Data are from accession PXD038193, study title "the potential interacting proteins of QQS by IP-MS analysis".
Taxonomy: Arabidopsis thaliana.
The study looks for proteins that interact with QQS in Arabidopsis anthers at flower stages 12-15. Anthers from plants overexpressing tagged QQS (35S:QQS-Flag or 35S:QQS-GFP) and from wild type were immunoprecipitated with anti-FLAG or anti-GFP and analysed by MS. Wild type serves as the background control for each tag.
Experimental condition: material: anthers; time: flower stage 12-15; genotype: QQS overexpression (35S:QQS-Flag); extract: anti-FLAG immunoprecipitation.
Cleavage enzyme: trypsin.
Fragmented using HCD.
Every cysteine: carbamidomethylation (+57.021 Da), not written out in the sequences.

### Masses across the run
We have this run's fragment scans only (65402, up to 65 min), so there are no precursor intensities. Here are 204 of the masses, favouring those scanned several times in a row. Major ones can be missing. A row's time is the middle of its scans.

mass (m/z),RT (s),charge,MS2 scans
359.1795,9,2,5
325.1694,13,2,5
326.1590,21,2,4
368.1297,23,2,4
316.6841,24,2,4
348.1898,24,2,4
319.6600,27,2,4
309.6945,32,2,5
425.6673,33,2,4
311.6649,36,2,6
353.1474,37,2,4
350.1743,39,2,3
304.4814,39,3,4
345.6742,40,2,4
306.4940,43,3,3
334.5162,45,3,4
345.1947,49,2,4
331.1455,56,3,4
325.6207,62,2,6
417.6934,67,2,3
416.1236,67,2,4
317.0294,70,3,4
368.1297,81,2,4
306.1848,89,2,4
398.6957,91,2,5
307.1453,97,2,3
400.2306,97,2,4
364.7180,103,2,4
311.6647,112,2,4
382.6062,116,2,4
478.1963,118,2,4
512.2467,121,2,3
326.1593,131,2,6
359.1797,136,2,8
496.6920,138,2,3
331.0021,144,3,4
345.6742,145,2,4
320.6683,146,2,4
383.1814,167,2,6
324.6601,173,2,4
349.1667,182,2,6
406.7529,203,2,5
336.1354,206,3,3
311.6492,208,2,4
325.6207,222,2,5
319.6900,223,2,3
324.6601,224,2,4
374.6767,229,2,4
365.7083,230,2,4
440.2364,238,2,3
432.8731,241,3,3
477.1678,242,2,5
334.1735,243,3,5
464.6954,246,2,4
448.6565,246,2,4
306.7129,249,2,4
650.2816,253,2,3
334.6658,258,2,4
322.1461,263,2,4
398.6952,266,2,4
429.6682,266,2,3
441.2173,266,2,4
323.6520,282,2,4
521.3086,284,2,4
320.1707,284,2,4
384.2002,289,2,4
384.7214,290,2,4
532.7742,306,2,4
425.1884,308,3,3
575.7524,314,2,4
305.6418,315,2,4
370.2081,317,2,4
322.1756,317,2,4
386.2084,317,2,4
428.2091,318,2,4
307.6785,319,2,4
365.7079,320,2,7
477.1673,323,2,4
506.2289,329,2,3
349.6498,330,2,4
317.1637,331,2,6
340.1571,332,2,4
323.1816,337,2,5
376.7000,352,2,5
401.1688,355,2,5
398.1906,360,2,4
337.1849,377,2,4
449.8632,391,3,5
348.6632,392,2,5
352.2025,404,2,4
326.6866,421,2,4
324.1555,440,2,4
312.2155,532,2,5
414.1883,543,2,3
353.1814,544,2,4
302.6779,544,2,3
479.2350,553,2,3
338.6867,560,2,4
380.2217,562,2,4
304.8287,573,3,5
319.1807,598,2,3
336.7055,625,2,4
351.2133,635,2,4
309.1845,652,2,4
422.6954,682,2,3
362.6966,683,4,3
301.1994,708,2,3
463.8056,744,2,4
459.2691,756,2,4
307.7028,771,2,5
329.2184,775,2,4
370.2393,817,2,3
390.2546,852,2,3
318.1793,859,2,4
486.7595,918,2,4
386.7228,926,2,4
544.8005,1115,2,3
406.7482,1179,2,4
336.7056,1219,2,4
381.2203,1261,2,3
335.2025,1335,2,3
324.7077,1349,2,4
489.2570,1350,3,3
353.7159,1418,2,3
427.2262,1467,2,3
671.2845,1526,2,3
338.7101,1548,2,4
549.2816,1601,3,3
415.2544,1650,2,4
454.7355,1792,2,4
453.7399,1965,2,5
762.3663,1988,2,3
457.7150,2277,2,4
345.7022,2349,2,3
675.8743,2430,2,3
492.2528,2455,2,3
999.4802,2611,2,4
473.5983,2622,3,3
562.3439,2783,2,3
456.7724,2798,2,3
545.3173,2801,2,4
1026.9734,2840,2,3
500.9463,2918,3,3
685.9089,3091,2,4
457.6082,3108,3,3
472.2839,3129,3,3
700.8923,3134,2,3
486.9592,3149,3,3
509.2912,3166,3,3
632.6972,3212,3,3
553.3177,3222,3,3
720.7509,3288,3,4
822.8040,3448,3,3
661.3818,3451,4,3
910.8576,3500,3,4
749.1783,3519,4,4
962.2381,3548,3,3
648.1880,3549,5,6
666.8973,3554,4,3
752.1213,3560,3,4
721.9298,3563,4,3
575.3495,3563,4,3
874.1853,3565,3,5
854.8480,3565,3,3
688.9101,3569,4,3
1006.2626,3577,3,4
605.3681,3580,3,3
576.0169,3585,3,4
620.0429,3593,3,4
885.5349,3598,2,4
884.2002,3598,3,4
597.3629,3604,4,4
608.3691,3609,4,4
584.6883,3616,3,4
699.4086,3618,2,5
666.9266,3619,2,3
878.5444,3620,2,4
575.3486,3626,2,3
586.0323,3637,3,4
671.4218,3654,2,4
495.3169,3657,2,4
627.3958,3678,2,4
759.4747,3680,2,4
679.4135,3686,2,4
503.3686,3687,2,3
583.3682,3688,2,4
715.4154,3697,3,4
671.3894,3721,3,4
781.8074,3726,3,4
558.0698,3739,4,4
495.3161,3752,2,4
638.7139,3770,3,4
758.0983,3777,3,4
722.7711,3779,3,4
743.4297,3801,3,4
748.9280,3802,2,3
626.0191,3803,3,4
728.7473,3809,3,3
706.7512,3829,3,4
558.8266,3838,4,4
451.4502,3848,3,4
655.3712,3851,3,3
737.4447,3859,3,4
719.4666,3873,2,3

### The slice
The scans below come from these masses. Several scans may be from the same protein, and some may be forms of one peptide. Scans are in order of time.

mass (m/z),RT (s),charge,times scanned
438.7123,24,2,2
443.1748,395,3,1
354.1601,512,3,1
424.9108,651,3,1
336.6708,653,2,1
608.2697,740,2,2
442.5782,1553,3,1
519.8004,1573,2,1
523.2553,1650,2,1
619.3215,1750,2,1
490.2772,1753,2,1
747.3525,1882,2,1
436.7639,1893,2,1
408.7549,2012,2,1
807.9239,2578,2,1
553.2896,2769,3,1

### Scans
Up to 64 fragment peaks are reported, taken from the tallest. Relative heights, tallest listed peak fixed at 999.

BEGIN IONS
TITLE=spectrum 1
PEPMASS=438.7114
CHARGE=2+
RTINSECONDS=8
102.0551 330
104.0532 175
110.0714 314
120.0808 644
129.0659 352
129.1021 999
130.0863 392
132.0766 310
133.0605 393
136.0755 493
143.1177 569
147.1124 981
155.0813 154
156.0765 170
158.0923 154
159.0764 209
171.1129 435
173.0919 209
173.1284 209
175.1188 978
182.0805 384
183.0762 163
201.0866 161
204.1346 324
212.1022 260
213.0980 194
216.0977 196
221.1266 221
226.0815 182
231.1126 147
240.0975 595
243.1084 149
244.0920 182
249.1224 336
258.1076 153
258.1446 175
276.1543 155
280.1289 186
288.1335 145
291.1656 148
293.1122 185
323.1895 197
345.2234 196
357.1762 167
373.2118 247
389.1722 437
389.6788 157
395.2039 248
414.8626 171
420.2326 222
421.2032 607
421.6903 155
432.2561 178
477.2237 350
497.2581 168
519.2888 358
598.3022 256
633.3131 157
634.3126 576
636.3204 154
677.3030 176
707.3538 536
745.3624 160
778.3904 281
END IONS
Best match: NQDSSGIR, 99%
Protein: Ubiquitin-conjugating enzyme E2 27 (UBC27, Q9FI61)
Identified fragments:
175.1188  y1+
345.2234  y3+
432.2561  y4+
519.2888  y5+
634.3126  y6+
243.1084  b2+
158.0923  y1-NH3+
226.0815  b2-NH3+

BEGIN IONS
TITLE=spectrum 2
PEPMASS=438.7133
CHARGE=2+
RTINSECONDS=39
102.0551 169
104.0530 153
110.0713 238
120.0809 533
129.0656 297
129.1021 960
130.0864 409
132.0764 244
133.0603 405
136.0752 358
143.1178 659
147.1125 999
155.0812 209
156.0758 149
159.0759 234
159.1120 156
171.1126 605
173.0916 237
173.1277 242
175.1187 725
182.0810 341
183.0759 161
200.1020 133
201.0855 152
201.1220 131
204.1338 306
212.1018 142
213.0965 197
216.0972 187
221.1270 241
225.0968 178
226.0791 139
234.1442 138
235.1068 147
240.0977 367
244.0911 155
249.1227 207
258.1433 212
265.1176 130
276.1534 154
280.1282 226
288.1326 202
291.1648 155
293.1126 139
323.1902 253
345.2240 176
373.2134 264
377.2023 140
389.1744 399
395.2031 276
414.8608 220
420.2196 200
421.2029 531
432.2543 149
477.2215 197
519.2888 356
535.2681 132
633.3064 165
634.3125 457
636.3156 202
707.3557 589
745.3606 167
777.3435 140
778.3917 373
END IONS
Same precursor as scan 1. Shared peaks include scan 1's y1+, y3+, y4+, y5+ and y6+.
Best match: NQDSSGIR, 90%
Protein: Ubiquitin-conjugating enzyme E2 27 (UBC27, Q9FI61)
Identified fragments:
175.1187  y1+
345.2240  y3+
432.2543  y4+
519.2888  y5+
634.3125  y6+
225.0968  b2-H2O+
226.0791  b2-NH3+
Probable co-eluting peptide: VAATASTEK, charge 2, m/z 439.23; its peaks: y1+ 147.1125, b2+ 171.1126, y2+ 276.1534, y3+ 377.2023, y5+ 535.2681, y6+ 636.3156, y7+ 707.3557, y8+ 778.3917

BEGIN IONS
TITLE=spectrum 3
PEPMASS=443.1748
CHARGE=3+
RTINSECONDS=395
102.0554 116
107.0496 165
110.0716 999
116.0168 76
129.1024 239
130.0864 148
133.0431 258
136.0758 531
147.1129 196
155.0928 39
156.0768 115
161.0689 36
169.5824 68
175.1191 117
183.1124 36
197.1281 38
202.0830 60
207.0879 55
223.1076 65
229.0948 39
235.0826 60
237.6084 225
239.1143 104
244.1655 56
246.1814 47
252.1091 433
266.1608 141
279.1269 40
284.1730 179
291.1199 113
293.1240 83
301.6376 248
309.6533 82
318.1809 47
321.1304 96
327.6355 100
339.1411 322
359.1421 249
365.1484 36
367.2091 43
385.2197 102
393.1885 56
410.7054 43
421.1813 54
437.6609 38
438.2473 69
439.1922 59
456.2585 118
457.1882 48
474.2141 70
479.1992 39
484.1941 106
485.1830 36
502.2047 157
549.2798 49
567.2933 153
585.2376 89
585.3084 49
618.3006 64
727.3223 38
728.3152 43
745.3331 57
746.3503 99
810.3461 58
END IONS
Best match: none found

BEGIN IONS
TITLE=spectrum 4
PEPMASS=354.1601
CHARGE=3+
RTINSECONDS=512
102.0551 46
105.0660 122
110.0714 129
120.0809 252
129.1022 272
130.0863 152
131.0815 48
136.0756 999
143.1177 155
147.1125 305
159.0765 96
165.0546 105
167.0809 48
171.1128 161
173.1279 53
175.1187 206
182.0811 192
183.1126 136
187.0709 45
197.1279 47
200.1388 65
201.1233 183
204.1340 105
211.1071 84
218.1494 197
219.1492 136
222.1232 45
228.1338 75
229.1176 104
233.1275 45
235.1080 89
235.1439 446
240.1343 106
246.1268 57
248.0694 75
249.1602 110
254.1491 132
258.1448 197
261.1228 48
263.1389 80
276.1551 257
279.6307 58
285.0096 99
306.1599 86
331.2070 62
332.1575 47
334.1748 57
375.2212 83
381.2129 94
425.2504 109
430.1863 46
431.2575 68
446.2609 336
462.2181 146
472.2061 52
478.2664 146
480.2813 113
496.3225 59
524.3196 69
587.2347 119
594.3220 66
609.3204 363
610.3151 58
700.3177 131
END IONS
Best match: ISCLDCHR, 90%
Protein: Pollen Ole e 1 allergen and extensin family protein (MWD9.23, Q9FMQ8)
Identified fragments:
175.1187  y1+
472.2061  y3+
587.2347  y4+
700.3177  y5+
201.1233  b2+
183.1126  b2-H2O+
173.1279  a2+
110.0714  immonium H

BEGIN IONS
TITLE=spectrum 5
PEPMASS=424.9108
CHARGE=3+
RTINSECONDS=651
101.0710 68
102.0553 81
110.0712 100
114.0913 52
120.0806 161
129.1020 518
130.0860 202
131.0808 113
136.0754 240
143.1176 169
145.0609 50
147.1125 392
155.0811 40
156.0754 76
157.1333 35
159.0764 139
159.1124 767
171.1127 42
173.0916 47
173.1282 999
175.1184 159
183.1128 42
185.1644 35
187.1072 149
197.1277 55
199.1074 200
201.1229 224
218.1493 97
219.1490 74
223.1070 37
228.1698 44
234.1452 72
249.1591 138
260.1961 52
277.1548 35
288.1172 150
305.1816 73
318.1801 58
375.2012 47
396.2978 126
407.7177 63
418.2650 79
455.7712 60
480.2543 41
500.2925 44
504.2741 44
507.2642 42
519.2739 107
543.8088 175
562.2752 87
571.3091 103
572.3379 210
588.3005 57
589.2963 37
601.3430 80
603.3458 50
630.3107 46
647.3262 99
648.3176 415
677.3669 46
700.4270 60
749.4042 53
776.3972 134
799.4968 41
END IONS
Best match: SVSAEVKPVASAK, 99%
Protein: hypothetical protein (AT9943_LOCUS3190, A0A7G2DVQ6)
Identified fragments:
147.1125  y1+
218.1493  y2+
305.1816  y3+
572.3379  y6+
700.4270  y7+
799.4968  y8+
500.2925  y10++
543.8088  y11++
187.1072  b2+
129.1020  y1-H2O+
130.0860  y1-NH3+
201.1229  y2-NH3+
455.7712  y9-H2O++
159.1124  a2+
288.1172  internal-SAE
102.0553  immonium E

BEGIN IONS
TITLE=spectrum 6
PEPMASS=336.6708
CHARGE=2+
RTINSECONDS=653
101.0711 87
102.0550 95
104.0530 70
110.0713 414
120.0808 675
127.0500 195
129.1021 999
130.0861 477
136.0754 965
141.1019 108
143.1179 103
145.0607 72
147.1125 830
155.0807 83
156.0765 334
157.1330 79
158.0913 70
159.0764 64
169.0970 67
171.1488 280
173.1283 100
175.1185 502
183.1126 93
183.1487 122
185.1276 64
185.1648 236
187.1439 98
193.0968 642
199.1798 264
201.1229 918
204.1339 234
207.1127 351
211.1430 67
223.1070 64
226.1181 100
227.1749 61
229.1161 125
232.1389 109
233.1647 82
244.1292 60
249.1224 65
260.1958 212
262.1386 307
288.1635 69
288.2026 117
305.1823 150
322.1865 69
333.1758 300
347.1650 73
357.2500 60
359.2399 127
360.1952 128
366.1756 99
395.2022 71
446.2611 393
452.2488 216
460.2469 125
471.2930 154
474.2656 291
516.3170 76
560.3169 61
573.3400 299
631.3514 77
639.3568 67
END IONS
Best match: not identified

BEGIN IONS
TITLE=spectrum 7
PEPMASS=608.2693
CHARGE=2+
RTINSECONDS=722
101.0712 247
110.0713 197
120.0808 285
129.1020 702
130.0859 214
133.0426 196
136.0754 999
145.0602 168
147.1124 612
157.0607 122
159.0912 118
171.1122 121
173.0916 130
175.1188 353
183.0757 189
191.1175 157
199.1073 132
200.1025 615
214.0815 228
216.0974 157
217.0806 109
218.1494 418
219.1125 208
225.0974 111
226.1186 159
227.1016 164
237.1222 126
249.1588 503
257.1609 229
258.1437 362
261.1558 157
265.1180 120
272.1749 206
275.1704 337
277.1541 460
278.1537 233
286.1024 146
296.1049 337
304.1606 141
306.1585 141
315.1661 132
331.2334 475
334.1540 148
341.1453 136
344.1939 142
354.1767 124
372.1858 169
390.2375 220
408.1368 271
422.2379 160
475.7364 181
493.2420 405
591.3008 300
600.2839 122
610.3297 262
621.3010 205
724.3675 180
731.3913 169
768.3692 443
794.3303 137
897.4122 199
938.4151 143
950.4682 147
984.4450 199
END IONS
Best match: GSSSEFQSQMK, 99%
Protein: Transmembrane protein, putative (DUF1216) (At3g28780, F4J0E6)
Identified fragments:
147.1124  y1+
278.1537  y2+
493.2420  y4+
621.3010  y5+
768.3692  y6+
897.4122  y7+
984.4450  y8+
145.0602  b2+
129.1020  y1-H2O+
130.0859  y1-NH3+
214.0815  b3-H2O+
101.0712  immonium Q
120.0808  immonium F

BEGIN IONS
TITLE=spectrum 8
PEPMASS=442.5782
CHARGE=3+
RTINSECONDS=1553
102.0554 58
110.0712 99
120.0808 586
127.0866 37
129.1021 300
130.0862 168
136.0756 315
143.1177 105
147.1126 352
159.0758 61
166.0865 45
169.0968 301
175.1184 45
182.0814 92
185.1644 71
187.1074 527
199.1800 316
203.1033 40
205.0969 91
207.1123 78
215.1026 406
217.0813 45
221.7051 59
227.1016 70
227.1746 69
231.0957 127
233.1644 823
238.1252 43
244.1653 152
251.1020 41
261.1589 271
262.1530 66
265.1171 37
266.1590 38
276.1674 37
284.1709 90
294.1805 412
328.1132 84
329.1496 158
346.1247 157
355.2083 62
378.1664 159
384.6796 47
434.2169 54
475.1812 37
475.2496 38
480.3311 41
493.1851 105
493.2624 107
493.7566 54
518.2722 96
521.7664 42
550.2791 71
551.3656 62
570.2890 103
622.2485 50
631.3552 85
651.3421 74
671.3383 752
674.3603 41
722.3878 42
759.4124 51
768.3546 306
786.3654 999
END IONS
Best match: LLGGPEQLYAHK, 99%
Protein: Pollen Ole e 1 allergen and extensin family protein (MWD9.23, Q9FMQ8)
Identified fragments:
147.1126  y1+
284.1709  y2+
355.2083  y3+
518.2722  y4+
631.3552  y5+
759.4124  y6+
493.2624  y8++
521.7664  y9++
550.2791  y10++
227.1746  b2+
129.1021  y1-H2O+
130.0862  y1-NH3+
266.1590  y2-H2O+
199.1800  a2+
102.0554  immonium E
110.0712  immonium H
136.0756  immonium Y

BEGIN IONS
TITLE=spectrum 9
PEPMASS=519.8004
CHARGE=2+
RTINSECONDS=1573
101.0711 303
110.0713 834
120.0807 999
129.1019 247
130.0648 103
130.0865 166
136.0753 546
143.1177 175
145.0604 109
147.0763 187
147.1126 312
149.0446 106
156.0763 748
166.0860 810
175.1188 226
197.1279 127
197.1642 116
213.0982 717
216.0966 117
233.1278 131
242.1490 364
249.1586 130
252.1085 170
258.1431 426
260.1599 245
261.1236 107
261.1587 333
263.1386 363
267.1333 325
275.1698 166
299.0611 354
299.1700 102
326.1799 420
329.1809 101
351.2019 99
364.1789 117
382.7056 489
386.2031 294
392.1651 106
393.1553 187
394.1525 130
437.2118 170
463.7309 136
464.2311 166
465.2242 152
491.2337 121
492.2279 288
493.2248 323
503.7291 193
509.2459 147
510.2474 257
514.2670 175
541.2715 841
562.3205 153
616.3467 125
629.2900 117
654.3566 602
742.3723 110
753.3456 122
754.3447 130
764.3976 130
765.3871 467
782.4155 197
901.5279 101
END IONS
Best match: HNLVSELVK, 90%
Protein: Pollen Ole e 1 allergen and extensin family protein (MWD9.23, Q9FMQ8)
Identified fragments:
147.1126  y1+
901.5279  y8+
252.1085  b2+
129.1019  y1-H2O+
130.0865  y1-NH3+
110.0713  immonium H

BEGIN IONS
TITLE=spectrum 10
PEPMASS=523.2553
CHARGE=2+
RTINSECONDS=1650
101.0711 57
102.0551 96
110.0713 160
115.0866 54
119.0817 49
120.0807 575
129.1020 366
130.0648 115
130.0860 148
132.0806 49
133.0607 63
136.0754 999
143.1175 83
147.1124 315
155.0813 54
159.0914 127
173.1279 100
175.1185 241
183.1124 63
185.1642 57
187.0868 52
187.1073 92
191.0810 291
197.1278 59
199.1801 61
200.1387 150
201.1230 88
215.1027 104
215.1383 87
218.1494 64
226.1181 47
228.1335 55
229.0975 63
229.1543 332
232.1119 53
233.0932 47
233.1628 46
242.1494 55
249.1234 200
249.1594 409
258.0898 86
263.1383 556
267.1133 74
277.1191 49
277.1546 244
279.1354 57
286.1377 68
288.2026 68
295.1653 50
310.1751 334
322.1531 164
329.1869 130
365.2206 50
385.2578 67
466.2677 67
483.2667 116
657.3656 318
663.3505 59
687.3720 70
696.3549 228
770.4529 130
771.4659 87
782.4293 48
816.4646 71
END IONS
Best match: YWTETFAK, 99%
Protein: Ubiquitin-conjugating enzyme E2 27 (UBC27, Q9FI61)
Identified fragments:
147.1124  y1+
218.1494  y2+
365.2206  y3+
466.2677  y4+
696.3549  y6+
129.1020  y1-H2O+
130.0860  y1-NH3+
200.1387  y2-H2O+
201.1230  y2-NH3+
322.1531  a2+
102.0551  immonium E
120.0807  immonium F
136.0754  immonium Y
159.0914  immonium W

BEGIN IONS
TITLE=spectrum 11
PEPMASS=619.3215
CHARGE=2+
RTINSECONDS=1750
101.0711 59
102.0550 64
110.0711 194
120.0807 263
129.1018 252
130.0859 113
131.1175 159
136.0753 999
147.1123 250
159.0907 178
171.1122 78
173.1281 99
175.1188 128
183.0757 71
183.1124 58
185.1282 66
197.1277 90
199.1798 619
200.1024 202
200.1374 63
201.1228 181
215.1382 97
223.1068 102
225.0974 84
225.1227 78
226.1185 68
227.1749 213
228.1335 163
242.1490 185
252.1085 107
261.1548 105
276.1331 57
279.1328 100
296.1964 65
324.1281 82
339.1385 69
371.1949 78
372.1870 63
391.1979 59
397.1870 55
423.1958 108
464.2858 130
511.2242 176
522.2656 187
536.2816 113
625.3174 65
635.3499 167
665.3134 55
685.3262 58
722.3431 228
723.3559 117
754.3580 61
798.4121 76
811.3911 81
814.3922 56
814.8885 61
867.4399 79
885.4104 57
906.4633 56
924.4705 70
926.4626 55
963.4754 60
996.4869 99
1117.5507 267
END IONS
Best match: LQELEIDYSK, 85%
Protein: hypothetical protein (AT9943_LOCUS3190, A0A7G2DVQ6)
Identified fragments:
147.1123  y1+
625.3174  y5+
754.3580  y6+
867.4399  y7+
996.4869  y8+
242.1490  b2+
371.1949  b3+
129.1018  y1-H2O+
130.0859  y1-NH3+
225.1227  b2-NH3+
101.0711  immonium Q
102.0550  immonium E
136.0753  immonium Y
Probable co-eluting peptide: EGHVVIYSSYGEFQNK, charge 3, m/z 619.63; its peaks: y2+ 261.1548, b3+ 324.1281, b4+ 423.1958, b5+ 522.2656, y4+ 536.2816, b6+ 635.3499, y6+ 722.3431, b7+ 798.4121, y7+ 885.4104

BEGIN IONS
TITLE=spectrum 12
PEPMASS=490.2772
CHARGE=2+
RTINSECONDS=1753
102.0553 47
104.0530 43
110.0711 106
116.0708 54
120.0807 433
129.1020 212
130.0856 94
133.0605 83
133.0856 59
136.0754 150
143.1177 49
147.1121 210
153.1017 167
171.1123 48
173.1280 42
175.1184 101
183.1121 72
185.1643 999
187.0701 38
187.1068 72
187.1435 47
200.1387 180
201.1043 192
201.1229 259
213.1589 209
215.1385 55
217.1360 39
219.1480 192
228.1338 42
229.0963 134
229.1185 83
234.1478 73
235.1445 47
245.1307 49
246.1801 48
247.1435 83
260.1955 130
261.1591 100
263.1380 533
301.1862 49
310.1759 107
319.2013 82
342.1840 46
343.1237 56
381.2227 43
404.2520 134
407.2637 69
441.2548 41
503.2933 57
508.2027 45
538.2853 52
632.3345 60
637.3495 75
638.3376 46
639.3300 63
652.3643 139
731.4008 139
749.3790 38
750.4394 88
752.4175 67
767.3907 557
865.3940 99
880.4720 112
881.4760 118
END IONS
Best match: VIDGSTFLK, 99%
Protein: AT5g51950/MSG15_3 (MSG15.3, Q94KD2)
Identified fragments:
147.1121  y1+
260.1955  y2+
407.2637  y3+
652.3643  y6+
767.3907  y7+
880.4720  y8+
213.1589  b2+
129.1020  y1-H2O+
130.0856  y1-NH3+
749.3790  y7-H2O+
310.1759  b3-H2O+
185.1643  a2+
120.0807  immonium F
881.4760  y8+ 13C

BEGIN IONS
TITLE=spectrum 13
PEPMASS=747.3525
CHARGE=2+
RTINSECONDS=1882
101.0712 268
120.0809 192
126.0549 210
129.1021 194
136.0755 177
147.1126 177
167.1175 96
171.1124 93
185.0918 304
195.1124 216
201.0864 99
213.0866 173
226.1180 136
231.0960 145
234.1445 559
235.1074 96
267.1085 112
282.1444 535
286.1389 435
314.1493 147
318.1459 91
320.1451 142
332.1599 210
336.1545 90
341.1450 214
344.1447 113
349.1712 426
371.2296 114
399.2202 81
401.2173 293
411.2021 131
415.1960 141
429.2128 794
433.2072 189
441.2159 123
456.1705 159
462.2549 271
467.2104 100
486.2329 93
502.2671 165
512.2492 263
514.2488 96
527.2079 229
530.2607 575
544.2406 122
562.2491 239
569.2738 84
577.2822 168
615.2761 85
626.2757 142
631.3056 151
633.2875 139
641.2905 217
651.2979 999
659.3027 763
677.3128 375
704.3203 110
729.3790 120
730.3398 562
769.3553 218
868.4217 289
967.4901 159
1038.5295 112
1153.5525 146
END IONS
Best match: DPQDAVVAEQYMK, 99%
Protein: Ubiquitin-conjugating enzyme E2 27 (UBC27, Q9FI61)
Identified fragments:
147.1126  y1+
441.2159  y3+
569.2738  y4+
769.3553  y6+
868.4217  y7+
967.4901  y8+
1038.5295  y9+
1153.5525  y10+
577.2822  y10++
213.0866  b2+
341.1450  b3+
456.1705  b4+
527.2079  b5+
626.2757  b6+
129.1021  y1-H2O+
185.0918  a2+
101.0712  immonium Q
136.0755  immonium Y

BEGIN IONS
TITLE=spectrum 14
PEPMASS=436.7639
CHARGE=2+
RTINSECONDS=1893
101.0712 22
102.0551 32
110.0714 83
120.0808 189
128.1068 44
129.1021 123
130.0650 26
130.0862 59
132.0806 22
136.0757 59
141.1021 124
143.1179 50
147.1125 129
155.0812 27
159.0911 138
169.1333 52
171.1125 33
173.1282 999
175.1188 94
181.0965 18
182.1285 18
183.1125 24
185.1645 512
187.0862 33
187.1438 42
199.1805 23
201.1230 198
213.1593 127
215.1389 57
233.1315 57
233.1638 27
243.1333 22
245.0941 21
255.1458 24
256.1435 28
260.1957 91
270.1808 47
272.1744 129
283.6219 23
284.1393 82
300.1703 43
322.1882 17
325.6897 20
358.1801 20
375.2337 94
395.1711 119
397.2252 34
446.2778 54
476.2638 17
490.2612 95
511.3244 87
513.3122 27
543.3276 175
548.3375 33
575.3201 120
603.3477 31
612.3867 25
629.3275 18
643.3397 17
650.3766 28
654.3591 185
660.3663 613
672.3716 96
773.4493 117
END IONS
Best match: VLGIDSLR, 99%
Protein: AT5g51950/MSG15_3 (MSG15.3, Q94KD2)
Identified fragments:
175.1188  y1+
375.2337  y3+
490.2612  y4+
603.3477  y5+
660.3663  y6+
773.4493  y7+
213.1593  b2+
270.1808  b3+
643.3397  y6-NH3+
185.1645  a2+

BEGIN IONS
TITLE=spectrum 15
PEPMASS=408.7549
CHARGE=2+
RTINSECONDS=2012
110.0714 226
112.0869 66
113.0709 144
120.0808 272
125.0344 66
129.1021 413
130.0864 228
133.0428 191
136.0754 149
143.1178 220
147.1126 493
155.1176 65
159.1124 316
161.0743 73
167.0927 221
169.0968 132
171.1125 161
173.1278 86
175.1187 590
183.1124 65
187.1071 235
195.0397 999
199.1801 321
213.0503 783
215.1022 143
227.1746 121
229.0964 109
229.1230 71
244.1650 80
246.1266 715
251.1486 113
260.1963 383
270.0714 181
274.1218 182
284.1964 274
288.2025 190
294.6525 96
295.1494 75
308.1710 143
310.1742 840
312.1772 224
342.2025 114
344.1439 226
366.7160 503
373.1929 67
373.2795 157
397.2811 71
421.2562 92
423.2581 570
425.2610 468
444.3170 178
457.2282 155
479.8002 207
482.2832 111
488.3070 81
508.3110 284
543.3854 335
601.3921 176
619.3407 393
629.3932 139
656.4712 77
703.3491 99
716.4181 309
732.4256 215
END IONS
Best match: CLVAILK, 99%
Protein: Brefeldin A-inhibited guanine nucleotide-exchange protein 2 (BIG2, Q9LZX8)
Identified fragments:
147.1126  y1+
260.1963  y2+
373.2795  y3+
444.3170  y4+
543.3854  y5+
656.4712  y6+
274.1218  b2+
373.1929  b3+
129.1021  y1-H2O+
130.0864  y1-NH3+
133.0428  a1+
246.1266  a2+

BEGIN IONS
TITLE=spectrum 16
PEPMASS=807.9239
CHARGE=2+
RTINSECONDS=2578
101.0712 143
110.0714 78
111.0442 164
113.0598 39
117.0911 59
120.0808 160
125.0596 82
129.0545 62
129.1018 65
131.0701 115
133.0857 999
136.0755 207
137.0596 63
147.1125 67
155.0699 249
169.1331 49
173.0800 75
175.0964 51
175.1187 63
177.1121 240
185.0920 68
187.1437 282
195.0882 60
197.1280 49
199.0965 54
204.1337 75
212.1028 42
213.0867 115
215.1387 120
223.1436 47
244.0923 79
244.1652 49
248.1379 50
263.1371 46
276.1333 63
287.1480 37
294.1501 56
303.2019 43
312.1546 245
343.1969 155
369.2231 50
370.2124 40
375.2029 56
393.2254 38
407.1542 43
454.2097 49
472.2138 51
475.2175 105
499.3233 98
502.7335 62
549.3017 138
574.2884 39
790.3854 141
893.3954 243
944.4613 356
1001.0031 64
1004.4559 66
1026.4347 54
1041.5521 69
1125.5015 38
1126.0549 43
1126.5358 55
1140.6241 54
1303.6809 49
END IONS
Best match: DPVYVDLEANPVVGK, 99%
Protein: hypothetical protein (AT9943_LOCUS3190, A0A7G2DVQ6)
Identified fragments:
147.1125  y1+
204.1337  y2+
303.2019  y3+
499.3233  y5+
1041.5521  y10+
1140.6241  y11+
1303.6809  y12+
213.0867  b2+
312.1546  b3+
475.2175  b4+
574.2884  b5+
129.1018  y1-H2O+
185.0920  a2+
136.0755  immonium Y

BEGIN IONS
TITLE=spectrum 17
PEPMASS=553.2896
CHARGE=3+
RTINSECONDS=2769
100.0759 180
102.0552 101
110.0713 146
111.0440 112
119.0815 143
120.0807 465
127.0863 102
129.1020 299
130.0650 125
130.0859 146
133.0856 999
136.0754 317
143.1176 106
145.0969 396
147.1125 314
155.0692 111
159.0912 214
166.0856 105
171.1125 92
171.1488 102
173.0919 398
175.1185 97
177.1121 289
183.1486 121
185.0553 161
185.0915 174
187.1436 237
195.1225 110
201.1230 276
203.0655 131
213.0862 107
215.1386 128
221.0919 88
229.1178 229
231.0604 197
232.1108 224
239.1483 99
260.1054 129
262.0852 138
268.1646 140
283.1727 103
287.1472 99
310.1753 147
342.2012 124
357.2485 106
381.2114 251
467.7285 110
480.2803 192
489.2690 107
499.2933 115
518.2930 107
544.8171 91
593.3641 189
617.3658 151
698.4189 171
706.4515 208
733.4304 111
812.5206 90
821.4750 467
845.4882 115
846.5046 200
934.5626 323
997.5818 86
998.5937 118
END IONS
Best match: DPEGYVPIHVVASFK, 55%
Protein: La-related protein 6B (LARP6B, O80567), if the peptide is right
Identified fragments:
147.1125  y1+
381.2114  y3+
997.5818  y9+
499.2933  y9++
213.0862  b2+
129.1020  y1-H2O+
130.0859  y1-NH3+
185.0915  a2+
102.0552  immonium E
110.0713  immonium H
120.0807  immonium F
136.0754  immonium Y
Probable co-eluting peptide: ATLDLLVAYK, charge 2, m/z 553.83; its peaks: b2+ 173.0919, y2+ 310.1753, y4+ 480.2803, y5+ 593.3641, y6+ 706.4515, y7+ 821.4750, y8+ 934.5626

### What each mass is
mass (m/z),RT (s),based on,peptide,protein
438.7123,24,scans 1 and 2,NQDSSGIR,UBC27
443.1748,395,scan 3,unknown,-
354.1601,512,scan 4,ISCLDCHR,MWD9.23
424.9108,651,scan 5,SVSAEVKPVASAK,hypothetical protein (A0A7G2DVQ6)
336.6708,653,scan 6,unknown,-
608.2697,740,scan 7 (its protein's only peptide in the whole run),GSSSEFQSQMK,"Transmembrane protein, putative (DUF1216) (F4J0E6) (rests on one peptide)"
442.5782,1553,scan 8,LLGGPEQLYAHK,MWD9.23
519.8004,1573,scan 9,HNLVSELVK,MWD9.23
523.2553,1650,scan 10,YWTETFAK,UBC27
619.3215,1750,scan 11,LQELEIDYSK,hypothetical protein (A0A7G2DVQ6)
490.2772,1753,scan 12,VIDGSTFLK,MSG15.3
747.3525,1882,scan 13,DPQDAVVAEQYMK,UBC27
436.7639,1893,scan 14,VLGIDSLR,MSG15.3
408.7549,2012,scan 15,CLVAILK,BIG2
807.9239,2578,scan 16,DPVYVDLEANPVVGK,hypothetical protein (A0A7G2DVQ6)
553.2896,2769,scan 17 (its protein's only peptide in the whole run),DPEGYVPIHVVASFK (uncertain),"LARP6B, if the peptide is right (rests on one peptide)"

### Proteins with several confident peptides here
- Scans 1, 2, 10 and 13: 3 peptides of Ubiquitin-conjugating enzyme E2 27 (UBC27, Q9FI61). These scans cover residues 17-24, 120-132 and 143-150 of its 192 residues.
- Scans 4, 8 and 9: 3 peptides of Pollen Ole e 1 allergen and extensin family protein (MWD9.23, Q9FMQ8). These scans cover residues 33-40 and 89-109 of its 172 residues.
- Scans 5, 11 and 16: 3 peptides of hypothetical protein (AT9943_LOCUS3190, A0A7G2DVQ6). These scans cover residues 12-21, 171-185 and 219-231 of its 320 residues.
- Scans 12 and 14: 2 peptides of AT5g51950/MSG15_3 (MSG15.3, Q94KD2). These scans cover residues 535-551 of its 586 residues.